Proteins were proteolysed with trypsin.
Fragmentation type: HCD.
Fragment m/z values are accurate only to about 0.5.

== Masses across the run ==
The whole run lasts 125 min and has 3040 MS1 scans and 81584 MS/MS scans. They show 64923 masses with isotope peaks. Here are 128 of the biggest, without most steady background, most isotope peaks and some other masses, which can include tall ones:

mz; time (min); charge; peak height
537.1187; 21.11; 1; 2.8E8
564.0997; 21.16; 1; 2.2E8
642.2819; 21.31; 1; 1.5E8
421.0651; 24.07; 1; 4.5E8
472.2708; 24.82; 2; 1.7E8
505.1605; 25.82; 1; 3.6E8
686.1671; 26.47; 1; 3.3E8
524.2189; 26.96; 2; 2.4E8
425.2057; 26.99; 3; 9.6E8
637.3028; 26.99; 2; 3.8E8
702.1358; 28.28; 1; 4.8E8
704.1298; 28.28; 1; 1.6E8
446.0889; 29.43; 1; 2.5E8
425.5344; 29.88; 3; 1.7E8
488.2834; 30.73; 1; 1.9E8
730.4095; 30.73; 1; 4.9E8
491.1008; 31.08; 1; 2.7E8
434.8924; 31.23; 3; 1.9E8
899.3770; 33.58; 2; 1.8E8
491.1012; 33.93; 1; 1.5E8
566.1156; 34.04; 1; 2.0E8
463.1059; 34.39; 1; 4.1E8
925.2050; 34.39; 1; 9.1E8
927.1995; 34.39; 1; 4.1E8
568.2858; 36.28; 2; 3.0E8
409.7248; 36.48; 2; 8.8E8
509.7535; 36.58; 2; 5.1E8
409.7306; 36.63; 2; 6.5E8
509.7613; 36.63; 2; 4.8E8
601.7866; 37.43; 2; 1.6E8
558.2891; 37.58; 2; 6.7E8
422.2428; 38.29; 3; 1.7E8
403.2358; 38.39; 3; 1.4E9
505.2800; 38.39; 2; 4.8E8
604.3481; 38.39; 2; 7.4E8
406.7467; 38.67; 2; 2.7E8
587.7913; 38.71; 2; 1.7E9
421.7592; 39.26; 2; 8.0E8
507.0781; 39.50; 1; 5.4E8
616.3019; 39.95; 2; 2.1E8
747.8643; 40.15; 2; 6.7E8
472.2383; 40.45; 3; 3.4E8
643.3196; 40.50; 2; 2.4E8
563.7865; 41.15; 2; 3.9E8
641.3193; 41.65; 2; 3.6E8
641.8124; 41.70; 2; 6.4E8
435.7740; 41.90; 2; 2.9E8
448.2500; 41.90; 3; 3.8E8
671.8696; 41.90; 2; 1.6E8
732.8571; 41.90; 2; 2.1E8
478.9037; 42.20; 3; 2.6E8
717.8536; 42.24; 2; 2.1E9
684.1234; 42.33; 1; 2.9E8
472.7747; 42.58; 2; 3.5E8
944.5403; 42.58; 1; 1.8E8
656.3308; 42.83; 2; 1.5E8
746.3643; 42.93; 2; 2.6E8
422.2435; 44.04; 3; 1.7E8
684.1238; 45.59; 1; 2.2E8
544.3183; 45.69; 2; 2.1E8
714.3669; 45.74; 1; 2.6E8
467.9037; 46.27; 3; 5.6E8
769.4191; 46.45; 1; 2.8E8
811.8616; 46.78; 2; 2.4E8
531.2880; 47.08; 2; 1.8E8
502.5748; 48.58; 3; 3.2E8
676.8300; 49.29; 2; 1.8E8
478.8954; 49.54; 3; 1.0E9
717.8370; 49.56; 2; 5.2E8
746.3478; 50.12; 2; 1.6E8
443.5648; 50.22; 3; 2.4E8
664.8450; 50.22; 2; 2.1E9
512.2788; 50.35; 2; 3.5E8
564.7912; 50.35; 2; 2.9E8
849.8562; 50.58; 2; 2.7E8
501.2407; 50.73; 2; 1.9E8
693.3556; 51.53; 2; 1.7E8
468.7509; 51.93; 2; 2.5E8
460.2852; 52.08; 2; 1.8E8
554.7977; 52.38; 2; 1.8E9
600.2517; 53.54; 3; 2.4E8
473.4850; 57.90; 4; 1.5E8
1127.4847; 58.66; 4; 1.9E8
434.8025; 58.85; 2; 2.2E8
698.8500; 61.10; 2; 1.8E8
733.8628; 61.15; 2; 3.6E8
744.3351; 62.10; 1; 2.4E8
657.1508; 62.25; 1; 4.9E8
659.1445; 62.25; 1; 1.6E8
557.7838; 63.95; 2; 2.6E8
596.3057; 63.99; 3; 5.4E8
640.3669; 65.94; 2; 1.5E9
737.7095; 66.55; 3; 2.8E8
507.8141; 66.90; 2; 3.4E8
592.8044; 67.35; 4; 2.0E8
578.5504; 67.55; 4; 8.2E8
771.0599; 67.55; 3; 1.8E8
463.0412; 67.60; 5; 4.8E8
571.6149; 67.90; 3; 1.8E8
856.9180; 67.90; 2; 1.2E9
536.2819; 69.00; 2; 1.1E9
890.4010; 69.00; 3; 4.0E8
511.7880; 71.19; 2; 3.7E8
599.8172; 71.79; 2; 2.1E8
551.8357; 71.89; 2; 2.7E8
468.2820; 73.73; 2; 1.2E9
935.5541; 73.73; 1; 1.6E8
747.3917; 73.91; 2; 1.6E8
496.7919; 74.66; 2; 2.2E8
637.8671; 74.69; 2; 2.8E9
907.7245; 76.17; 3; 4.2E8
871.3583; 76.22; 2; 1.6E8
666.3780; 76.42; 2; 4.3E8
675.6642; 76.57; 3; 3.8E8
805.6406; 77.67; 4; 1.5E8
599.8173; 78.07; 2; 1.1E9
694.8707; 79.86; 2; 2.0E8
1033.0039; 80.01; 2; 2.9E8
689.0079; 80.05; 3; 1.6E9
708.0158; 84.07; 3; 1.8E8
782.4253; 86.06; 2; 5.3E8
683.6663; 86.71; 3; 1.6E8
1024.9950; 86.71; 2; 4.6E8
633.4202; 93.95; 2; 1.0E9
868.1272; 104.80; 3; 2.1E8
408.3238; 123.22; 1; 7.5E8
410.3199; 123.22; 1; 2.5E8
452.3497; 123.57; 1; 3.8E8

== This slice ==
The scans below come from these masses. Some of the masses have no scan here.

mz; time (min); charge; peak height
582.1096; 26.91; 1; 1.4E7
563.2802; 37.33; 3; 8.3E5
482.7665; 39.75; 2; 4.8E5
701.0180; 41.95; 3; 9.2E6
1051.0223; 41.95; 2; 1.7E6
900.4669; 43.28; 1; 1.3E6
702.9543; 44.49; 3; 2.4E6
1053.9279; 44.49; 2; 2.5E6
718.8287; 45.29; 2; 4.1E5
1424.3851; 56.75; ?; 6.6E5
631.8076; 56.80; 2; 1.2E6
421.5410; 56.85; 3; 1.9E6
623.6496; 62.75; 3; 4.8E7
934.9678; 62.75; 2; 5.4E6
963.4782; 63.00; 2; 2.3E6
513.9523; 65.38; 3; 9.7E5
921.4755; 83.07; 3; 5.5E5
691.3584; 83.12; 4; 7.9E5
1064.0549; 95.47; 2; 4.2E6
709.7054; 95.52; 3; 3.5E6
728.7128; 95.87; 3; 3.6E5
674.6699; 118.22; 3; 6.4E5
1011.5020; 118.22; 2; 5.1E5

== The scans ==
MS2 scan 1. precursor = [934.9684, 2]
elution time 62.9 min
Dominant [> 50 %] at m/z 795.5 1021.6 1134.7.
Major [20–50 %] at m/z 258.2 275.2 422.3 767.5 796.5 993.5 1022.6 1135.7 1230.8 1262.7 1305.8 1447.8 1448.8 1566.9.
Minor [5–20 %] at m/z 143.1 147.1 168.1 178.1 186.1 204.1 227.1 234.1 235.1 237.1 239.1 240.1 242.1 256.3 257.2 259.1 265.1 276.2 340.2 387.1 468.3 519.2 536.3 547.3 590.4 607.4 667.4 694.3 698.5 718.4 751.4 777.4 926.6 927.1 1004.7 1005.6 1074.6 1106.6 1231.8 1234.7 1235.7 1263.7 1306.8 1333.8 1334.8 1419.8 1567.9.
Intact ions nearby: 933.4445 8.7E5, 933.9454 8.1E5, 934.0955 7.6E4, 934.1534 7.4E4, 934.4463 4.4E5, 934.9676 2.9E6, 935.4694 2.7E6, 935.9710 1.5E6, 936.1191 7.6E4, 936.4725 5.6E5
Assignments: y1 147.1 | y2 275.2 | y3 422.3 | y4 536.3 | y5 607.4 | y9 1074.6 | b5 547.3 | b6 694.3 | b7 795.5 | b9 1021.6 | b10 1134.7 | b11 1262.7 | b12 1333.8 | b13 1447.8 | y2-H2O 257.2 | y2-NH3 258.2 | y5-NH3 590.4 | y6-NH3 718.4 | b7-H2O 777.4 | a7 767.5 | a9 993.5 | a10 1106.6 | a11 1234.7 | a13 1419.8 | y4-NH3 or a5 519.2 | y11-NH3 or a12 1305.8 | b7 isotope 796.5 | b9 isotope 1022.6 | b10 isotope 1135.7 | b11 isotope 1263.7 | b12 isotope 1334.8 | b13 isotope 1448.8
Best candidate: RFGGEFTPELQANFQK (very strong)

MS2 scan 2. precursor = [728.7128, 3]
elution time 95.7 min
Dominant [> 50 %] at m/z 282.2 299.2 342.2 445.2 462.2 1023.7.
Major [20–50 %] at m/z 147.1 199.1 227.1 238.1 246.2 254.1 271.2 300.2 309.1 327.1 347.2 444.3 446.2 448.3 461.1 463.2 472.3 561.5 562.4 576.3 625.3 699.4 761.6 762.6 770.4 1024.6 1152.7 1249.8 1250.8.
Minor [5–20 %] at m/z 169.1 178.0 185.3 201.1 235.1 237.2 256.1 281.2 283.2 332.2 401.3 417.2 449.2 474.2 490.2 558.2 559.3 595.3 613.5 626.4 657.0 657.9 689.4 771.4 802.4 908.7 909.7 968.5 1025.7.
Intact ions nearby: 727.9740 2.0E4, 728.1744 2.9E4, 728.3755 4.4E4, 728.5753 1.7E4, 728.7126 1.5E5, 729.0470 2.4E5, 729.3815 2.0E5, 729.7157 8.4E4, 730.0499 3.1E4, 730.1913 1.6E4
Assignments: y1 147.1 | y2 246.2 | y3 347.2 | y4 448.3 | y5 561.5 | y7 761.6 | y8 908.7 | y9 1023.7 | y10 1152.7 | y11 1249.8 | y11^2 625.3 | b2 299.2 | b3 462.2 | b2-NH3 282.2 | b3-H2O 444.3 | b3-NH3 445.2 | b7-H2O 770.4 | a2 271.2 | b2-H2O or y5^2 281.2 | b3 isotope 463.2 | y9 isotope 1024.6 | y11 isotope 1250.8
Best candidate: [Carbamidomethyl]-QLYPASAFPEDFSILTTVK (moderate)

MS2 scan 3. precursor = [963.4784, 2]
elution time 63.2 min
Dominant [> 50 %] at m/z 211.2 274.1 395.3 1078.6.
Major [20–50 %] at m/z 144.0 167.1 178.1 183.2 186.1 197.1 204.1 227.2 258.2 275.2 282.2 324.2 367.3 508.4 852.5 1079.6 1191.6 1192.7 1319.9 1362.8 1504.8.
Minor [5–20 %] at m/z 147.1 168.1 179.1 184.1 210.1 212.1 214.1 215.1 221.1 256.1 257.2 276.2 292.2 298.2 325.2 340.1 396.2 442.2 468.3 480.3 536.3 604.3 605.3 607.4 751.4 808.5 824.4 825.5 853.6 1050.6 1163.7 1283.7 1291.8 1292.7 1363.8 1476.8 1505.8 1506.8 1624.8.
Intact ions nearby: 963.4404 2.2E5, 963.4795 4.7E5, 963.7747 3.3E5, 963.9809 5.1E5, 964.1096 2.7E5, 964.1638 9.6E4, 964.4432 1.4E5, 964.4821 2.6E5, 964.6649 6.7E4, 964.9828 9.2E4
Against scan 1, the neutral mass is about 57.02 Da heavier. The peaks in common include scan 1's y1, y4 and y5. Shifted by that mass: that scan's b5 to 604.3, b6 to 751.4, b7 to 852.5, b9 to 1078.6, b10 to 1191.6.
Assignments: y1 147.1 | y4 536.3 | y5 607.4 | b1 214.1 | b5 604.3 | b6 751.4 | b7 852.5 | b9 1078.6 | b10 1191.6 | b11 1319.9 | b13 1504.8 | y2-H2O 257.2 | y2-NH3 258.2 | a1 186.1 | a7 824.4 | a9 1050.6 | a10 1163.7 | a13 1476.8 | b7 isotope 853.6 | b9 isotope 1079.6 | b10 isotope 1192.7 | b13 isotope 1505.8
Best candidate: [Carbamidomethyl]-RFGGEFTPELQANFQK (moderate)

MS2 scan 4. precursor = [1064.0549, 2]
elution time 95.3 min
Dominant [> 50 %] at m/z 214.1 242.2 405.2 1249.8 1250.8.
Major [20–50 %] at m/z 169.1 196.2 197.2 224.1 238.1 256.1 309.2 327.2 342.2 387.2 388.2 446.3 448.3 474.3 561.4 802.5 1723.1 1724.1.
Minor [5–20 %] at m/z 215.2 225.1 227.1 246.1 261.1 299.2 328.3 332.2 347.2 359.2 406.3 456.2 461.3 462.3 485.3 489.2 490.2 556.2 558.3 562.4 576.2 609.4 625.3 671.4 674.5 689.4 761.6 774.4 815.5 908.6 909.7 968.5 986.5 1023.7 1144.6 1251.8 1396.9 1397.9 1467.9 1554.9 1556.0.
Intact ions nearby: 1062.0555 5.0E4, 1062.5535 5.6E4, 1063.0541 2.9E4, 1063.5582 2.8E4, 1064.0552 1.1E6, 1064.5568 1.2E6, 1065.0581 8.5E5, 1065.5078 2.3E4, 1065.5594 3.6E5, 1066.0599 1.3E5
Assignments: y2 246.1 | y3 347.2 | y4 448.3 | y5 561.4 | y6 674.5 | y7 761.6 | y8 908.6 | y9 1023.7 | y11 1249.8 | y11^2 625.3 | y12 1396.9 | y13 1467.9 | y14 1554.9 | y16 1723.1 | b2 242.2 | b3 405.2 | b2-H2O 224.1 | b3-H2O 387.2 | b4-NH3 485.3 | b5-NH3 556.2 | a2 214.1 | a4 474.3 | b3 isotope 406.3 | y5 isotope 562.4 | y8 isotope 909.7 | y11 isotope 1250.8 | y12 isotope 1397.9 | y16 isotope 1724.1
Best candidate: QLYPASAFPEDFSILTTVK (very strong)

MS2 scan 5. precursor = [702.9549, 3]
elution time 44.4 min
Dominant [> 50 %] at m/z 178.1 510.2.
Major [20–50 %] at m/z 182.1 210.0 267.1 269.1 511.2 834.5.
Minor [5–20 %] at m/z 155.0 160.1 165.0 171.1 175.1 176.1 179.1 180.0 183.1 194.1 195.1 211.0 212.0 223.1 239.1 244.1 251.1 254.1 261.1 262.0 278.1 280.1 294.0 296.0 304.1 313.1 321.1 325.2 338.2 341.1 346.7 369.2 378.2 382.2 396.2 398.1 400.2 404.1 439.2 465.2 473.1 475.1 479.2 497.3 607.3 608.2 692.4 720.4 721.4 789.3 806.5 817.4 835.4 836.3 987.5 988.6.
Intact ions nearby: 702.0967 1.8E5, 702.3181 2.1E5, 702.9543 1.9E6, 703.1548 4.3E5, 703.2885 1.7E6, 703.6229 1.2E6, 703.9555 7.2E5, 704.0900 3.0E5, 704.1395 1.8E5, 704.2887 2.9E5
Assignments: y1 182.1 | y2 269.1 | b2 267.1 | b3 396.2 | b4 510.2 | b5 607.3 | b5^2 304.1 | b6 720.4 | b7 834.5 | b9 988.6 | y2-H2O 251.1 | y3-H2O 338.2 | y4-H2O 439.2 | b3-H2O 378.2 | a2 239.1 | b4 isotope 511.2 | b6 isotope 721.4 | b7 isotope 835.4
Best candidate: HEENPINPGVDQC[Carbamidomethyl]C[Carbamidomethyl]TSSY (very strong)

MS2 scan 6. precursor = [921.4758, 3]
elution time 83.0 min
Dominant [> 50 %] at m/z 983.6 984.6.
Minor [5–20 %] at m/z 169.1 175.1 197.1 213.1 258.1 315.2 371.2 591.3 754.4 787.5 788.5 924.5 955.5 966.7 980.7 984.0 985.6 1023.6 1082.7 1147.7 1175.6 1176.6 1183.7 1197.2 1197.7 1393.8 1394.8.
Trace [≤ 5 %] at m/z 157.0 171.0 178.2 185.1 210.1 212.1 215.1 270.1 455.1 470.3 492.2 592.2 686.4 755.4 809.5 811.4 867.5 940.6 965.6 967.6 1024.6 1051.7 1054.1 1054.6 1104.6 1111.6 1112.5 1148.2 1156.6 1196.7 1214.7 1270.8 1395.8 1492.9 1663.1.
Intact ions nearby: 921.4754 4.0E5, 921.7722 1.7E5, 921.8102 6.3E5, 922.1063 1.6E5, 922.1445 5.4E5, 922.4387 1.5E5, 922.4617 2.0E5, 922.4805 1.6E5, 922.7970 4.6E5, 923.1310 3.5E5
Assignments: y1 175.1 | y6 686.4 | y7 787.5 | y9 983.6 | y11 1183.7 | y12 1270.8 | y19^2 1054.1 | y20^2 1111.6 | y22^2 1196.7 | b3 258.1 | b4 371.2 | b5 470.3 | b11 1175.6 | b13 1393.8 | b14 1492.9 | y9-H2O 965.6 | y9-NH3 966.7 | y7 isotope 788.5 | y9-NH3 isotope 967.6 | b11 isotope 1176.6 | b13 isotope 1394.8
Best candidate: GAEIVADTFRDFAVSTVPVTSSSHLR (very strong)

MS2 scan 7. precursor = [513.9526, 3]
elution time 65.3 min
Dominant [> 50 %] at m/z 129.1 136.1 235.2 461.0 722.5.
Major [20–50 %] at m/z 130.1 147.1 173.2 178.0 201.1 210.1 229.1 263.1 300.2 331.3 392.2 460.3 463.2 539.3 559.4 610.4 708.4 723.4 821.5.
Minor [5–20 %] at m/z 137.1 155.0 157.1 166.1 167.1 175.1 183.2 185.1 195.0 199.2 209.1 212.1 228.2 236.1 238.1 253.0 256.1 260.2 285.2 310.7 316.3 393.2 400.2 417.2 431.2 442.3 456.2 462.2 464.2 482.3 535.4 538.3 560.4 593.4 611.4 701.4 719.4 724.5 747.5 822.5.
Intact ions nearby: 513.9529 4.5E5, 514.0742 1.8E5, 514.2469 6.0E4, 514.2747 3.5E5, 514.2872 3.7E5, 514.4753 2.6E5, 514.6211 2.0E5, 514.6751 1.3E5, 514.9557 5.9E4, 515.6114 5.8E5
Assignments: y1 147.1 | y2 260.2 | y3 331.3 | y4 460.3 | y5 559.4 | y6 722.5 | y7 821.5 | b1 157.1 | b2 285.2 | b3 400.2 | b3^2 201.1 | b6 719.4 | b6-H2O 701.4 | a1 or y1-H2O 129.1 | immonium Y 136.1 | y5 isotope 560.4 | y6 isotope 723.4 | y7 isotope 822.5
Best candidate: [Carbamidomethyl]-VKDFATVYVEAIK (weak); VKD[Carbamidomethyl]FATVYVEAIK (very weak)

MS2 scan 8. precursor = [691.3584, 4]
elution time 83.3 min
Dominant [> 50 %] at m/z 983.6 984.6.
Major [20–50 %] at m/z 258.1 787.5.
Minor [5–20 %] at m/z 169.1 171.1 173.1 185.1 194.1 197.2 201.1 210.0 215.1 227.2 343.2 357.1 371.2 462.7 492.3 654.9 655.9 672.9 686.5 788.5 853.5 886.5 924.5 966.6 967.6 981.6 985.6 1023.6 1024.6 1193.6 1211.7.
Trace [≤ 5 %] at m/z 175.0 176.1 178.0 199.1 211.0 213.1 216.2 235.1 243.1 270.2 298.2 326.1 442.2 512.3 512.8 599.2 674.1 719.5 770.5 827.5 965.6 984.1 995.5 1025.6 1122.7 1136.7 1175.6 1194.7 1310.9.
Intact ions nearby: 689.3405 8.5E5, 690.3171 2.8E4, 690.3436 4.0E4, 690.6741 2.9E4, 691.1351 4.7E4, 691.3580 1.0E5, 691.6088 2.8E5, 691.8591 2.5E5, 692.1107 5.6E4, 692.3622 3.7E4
Same neutral mass as scan 6, at another charge and at about the same time. Recurring here: that scan's b3, b4, b11, y6, y7 and y9.
Assignments: y4 512.3 | y6 686.5 | y7 787.5 | y9 983.6 | y9^2 492.3 | b3 258.1 | b4 371.2 | b11 1175.6 | y7-NH3 770.5 | y9-H2O 965.6 | y9-NH3 966.6 | y7 isotope 788.5 | y9-NH3 isotope 967.6
Best candidate: GAEIVADTFRDFAVSTVPVTSSSHLR (strong)

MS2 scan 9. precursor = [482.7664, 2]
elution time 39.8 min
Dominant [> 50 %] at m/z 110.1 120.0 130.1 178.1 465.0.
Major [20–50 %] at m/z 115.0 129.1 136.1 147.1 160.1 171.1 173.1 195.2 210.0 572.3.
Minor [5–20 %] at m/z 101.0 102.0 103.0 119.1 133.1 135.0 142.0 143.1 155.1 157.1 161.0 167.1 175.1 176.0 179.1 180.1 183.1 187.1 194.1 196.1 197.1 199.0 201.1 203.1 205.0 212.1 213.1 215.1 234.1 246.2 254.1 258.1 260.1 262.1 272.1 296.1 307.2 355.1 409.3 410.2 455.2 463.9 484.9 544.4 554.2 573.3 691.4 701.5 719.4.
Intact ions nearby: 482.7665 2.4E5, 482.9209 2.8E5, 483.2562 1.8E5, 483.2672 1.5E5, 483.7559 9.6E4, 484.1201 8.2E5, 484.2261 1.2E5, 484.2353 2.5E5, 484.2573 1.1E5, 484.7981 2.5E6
Assignments: y1 147.1 | y2 246.2 | b2 195.2 | b3 296.1 | b4 409.3 | b5 572.3 | b6 719.4 | y1-H2O 129.1 | y1-NH3 130.1 | a2 167.1 | a6 691.4 | immonium F 120.0 | immonium Y 136.1
Best candidate: HGTLYFVK (very strong)

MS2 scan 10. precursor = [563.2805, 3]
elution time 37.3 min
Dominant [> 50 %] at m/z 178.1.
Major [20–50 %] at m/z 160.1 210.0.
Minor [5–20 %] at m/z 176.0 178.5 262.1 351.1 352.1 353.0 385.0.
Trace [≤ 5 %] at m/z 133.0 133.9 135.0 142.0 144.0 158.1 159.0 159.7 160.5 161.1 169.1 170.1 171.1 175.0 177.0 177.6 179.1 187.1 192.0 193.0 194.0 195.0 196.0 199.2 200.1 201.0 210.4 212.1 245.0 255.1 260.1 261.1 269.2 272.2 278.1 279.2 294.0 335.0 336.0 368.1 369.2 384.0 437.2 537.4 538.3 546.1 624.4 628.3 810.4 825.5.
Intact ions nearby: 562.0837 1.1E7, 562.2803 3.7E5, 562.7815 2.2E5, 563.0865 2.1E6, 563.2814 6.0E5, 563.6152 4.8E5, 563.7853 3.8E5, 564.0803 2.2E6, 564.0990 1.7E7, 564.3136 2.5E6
Assignments: y3 369.2 | y5 537.4 | y3-NH3 352.1 | y5 isotope 538.3
Best candidate: [Carbamidomethyl]-VPAPPETEGESPAPPR (very weak)

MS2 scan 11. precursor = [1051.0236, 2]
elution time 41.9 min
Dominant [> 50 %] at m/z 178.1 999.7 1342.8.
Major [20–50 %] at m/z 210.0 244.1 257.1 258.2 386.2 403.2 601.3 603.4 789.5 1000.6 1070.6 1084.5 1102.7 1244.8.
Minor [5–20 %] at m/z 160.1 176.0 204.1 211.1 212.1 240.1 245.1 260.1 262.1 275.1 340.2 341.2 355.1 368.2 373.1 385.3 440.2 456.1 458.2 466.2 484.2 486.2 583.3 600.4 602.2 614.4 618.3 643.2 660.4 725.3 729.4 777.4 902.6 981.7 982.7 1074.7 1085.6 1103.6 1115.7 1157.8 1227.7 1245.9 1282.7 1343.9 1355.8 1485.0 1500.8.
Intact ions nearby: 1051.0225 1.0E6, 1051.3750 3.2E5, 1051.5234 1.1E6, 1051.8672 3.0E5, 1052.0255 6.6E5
Assignments: y2 275.1 | y3 403.2 | y5 603.4 | y6 660.4 | y7 789.5 | y8 902.6 | y9 999.7 | y10 1070.6 | y11 1157.8 | y12 1244.8 | y14 1500.8 | b2 244.1 | b3 373.1 | b4 486.2 | b5 601.3 | b6 729.4 | b10 1102.7 | y2-H2O 257.1 | y2-NH3 258.2 | y3-H2O 385.3 | y3-NH3 386.2 | y9-H2O 981.7 | y12-NH3 1227.7 | b3-H2O 355.1 | b5-H2O 583.3 | b10-H2O 1084.5 | a4 458.2 | b5 isotope 602.2 | y9 isotope 1000.6 | b10-H2O isotope 1085.6 | b10 isotope 1103.6 | y12 isotope 1245.9
Best candidate: KDEIDQQSSAPLEGSLQQK (very strong)

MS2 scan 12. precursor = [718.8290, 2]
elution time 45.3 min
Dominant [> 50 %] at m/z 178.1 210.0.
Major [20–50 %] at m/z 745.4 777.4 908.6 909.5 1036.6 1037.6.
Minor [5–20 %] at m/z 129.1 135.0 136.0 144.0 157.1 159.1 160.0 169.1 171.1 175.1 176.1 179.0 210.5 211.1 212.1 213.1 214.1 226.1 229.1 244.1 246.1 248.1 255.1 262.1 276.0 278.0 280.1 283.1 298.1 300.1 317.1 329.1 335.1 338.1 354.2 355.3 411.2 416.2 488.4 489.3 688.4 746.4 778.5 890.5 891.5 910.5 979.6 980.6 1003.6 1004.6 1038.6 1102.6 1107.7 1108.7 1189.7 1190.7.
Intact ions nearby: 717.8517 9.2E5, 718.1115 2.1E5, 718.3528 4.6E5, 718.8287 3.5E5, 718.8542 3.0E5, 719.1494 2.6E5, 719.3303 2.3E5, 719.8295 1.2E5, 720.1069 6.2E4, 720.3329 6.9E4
Assignments: y1 175.1 | y2 262.1 | y6 777.4 | y7 890.5 | y8 1003.6 | y9 1102.6 | y10 1189.7 | b2 248.1 | b3 335.1 | y1-H2O 157.1 | y2-H2O 244.1 | b3-H2O 317.1 | b4-H2O 416.2 | y6 isotope 778.5 | y7 isotope 891.5 | y8 isotope 1004.6 | y10 isotope 1190.7
Best candidate: SC[Carbamidomethyl]SVLLPC[Carbamidomethyl]EESR (strong)

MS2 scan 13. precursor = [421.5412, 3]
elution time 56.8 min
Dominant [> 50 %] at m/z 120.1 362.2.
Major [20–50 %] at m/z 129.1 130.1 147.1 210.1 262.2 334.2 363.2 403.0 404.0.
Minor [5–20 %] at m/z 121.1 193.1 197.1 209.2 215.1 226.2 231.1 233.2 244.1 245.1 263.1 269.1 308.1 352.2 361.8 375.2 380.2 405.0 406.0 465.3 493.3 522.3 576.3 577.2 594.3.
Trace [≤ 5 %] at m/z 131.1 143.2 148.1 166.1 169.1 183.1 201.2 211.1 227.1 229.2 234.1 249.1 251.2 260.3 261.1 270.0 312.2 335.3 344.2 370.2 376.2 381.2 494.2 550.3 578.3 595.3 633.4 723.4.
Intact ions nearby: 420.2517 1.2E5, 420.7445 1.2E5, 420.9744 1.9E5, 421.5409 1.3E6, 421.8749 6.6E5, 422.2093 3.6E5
Assignments: y1 147.1 | y2 262.2 | y3 375.2 | y4 522.3 | b3 380.2 | y1-H2O 129.1 | y1-NH3 130.1 | y2-H2O 244.1 | y2-NH3 245.1 | b4-H2O 493.3 | b5-H2O 594.3 | a2 215.1 | a3 352.2 | b3-H2O or b6-H2O^2 362.2 | immonium F 120.1 | y3 isotope 376.2 | b3 isotope 381.2 | b4-H2O isotope 494.2 | b5-H2O isotope 595.3
Best candidate: EIHMTEFLDK (very strong)

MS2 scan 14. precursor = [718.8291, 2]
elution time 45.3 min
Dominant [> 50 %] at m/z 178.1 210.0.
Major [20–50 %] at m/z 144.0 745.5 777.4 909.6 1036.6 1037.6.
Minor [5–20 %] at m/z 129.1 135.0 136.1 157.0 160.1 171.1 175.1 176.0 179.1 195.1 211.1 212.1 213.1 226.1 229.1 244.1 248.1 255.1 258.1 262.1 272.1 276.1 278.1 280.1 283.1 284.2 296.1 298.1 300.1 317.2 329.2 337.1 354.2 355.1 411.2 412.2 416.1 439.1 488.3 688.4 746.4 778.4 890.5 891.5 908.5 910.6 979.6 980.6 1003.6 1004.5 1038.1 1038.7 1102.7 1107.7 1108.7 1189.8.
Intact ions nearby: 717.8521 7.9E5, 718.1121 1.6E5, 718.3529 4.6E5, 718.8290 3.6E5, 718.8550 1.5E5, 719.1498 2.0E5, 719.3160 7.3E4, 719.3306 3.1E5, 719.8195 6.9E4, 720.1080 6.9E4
The same precursor as scan 12 and at about the same time. Recurring here: scan 12's b2, y1, y2, y6, y7, y8, y9 and y10.
Assignments: y1 175.1 | y2 262.1 | y6 777.4 | y7 890.5 | y8 1003.6 | y9 1102.7 | y10 1189.8 | b2 248.1 | y1-H2O 157.0 | y2-H2O 244.1 | b3-H2O 317.2 | b4-H2O 416.1 | y6 isotope 778.4 | y8 isotope 1004.5
Best candidate: SC[Carbamidomethyl]SVLLPC[Carbamidomethyl]EESR (strong)

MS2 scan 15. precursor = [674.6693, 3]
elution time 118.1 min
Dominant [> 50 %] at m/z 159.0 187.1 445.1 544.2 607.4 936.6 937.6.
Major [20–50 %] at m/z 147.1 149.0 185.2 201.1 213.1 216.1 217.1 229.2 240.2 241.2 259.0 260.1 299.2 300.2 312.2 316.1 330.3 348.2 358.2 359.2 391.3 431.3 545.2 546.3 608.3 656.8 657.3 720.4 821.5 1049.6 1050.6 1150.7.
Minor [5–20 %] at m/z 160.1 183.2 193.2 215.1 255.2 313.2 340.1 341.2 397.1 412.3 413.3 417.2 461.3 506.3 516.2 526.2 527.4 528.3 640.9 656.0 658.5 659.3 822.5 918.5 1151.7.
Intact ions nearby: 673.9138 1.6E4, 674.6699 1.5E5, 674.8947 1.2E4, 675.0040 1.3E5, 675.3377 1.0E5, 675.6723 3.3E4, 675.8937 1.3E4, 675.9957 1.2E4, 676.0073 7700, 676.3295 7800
Assignments: y1 147.1 | y3 391.3 | y4 506.3 | y5 607.4 | y6 720.4 | y7 821.5 | y8 936.6 | y9 1049.6 | y10 1150.7 | b2 187.1 | b3 316.1 | b4 445.1 | b5 544.2 | b6 657.3 | a2 159.0 | a4 417.2 | y16^2 or y8-H2O 918.5 | b5 isotope 545.2 | y5 isotope 608.3 | b6 isotope 658.5 | y7 isotope 822.5 | y8 isotope 937.6 | y9 isotope 1050.6 | y10 isotope 1151.7
Best candidate: DAEEVISQTIDTITDMIK (very strong)

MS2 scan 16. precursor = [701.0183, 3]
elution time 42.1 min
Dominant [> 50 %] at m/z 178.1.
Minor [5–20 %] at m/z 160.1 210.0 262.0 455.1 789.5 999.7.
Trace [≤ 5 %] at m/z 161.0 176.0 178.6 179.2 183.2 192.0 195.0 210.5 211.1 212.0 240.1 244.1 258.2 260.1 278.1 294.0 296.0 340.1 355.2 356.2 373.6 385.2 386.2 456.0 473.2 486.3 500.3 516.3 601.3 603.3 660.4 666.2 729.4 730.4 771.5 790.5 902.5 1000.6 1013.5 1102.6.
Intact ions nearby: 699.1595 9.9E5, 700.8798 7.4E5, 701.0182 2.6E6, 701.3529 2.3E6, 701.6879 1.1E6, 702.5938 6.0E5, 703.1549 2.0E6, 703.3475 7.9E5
The same neutral mass as scan 11, in a different charge state and at about the same time. The peaks in common include that scan's b4, b5, b6, b10, y7 and y9.
Assignments: y7 789.5 | y9 999.7 | y9^2 500.3 | b4 486.3 | b5 601.3 | b6 729.4 | b10 1102.6 | b3-H2O^2 178.1 | y7 isotope 790.5 | y9 isotope 1000.6
Best candidate: KDEIDQQSSAPLEGSLQQK (very strong)

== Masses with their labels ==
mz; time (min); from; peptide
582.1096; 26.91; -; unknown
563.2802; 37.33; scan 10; [Carbamidomethyl]-VPAPPETEGESPAPPR (only a guess)
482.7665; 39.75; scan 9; HGTLYFVK
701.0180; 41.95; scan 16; KDEIDQQSSAPLEGSLQQK
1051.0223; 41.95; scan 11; KDEIDQQSSAPLEGSLQQK
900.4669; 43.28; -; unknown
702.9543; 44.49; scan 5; HEENPINPGVDQC[Carbamidomethyl]C[Carbamidomethyl]TSSY
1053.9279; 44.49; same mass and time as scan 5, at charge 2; HEENPINPGVDQC[Carbamidomethyl]C[Carbamidomethyl]TSSY
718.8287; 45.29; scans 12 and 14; SC[Carbamidomethyl]SVLLPC[Carbamidomethyl]EESR
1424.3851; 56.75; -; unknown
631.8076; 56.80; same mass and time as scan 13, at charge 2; EIHMTEFLDK
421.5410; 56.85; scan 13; EIHMTEFLDK
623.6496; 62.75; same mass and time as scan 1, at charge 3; RFGGEFTPELQANFQK
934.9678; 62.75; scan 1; RFGGEFTPELQANFQK
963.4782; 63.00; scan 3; [Carbamidomethyl]-RFGGEFTPELQANFQK (uncertain)
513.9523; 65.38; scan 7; [Carbamidomethyl]-VKDFATVYVEAIK (uncertain)
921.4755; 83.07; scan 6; GAEIVADTFRDFAVSTVPVTSSSHLR
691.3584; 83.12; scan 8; GAEIVADTFRDFAVSTVPVTSSSHLR
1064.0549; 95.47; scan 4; QLYPASAFPEDFSILTTVK
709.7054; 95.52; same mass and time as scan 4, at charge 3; QLYPASAFPEDFSILTTVK
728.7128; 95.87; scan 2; [Carbamidomethyl]-QLYPASAFPEDFSILTTVK (uncertain)
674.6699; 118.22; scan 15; DAEEVISQTIDTITDMIK
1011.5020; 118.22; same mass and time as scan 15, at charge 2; DAEEVISQTIDTITDMIK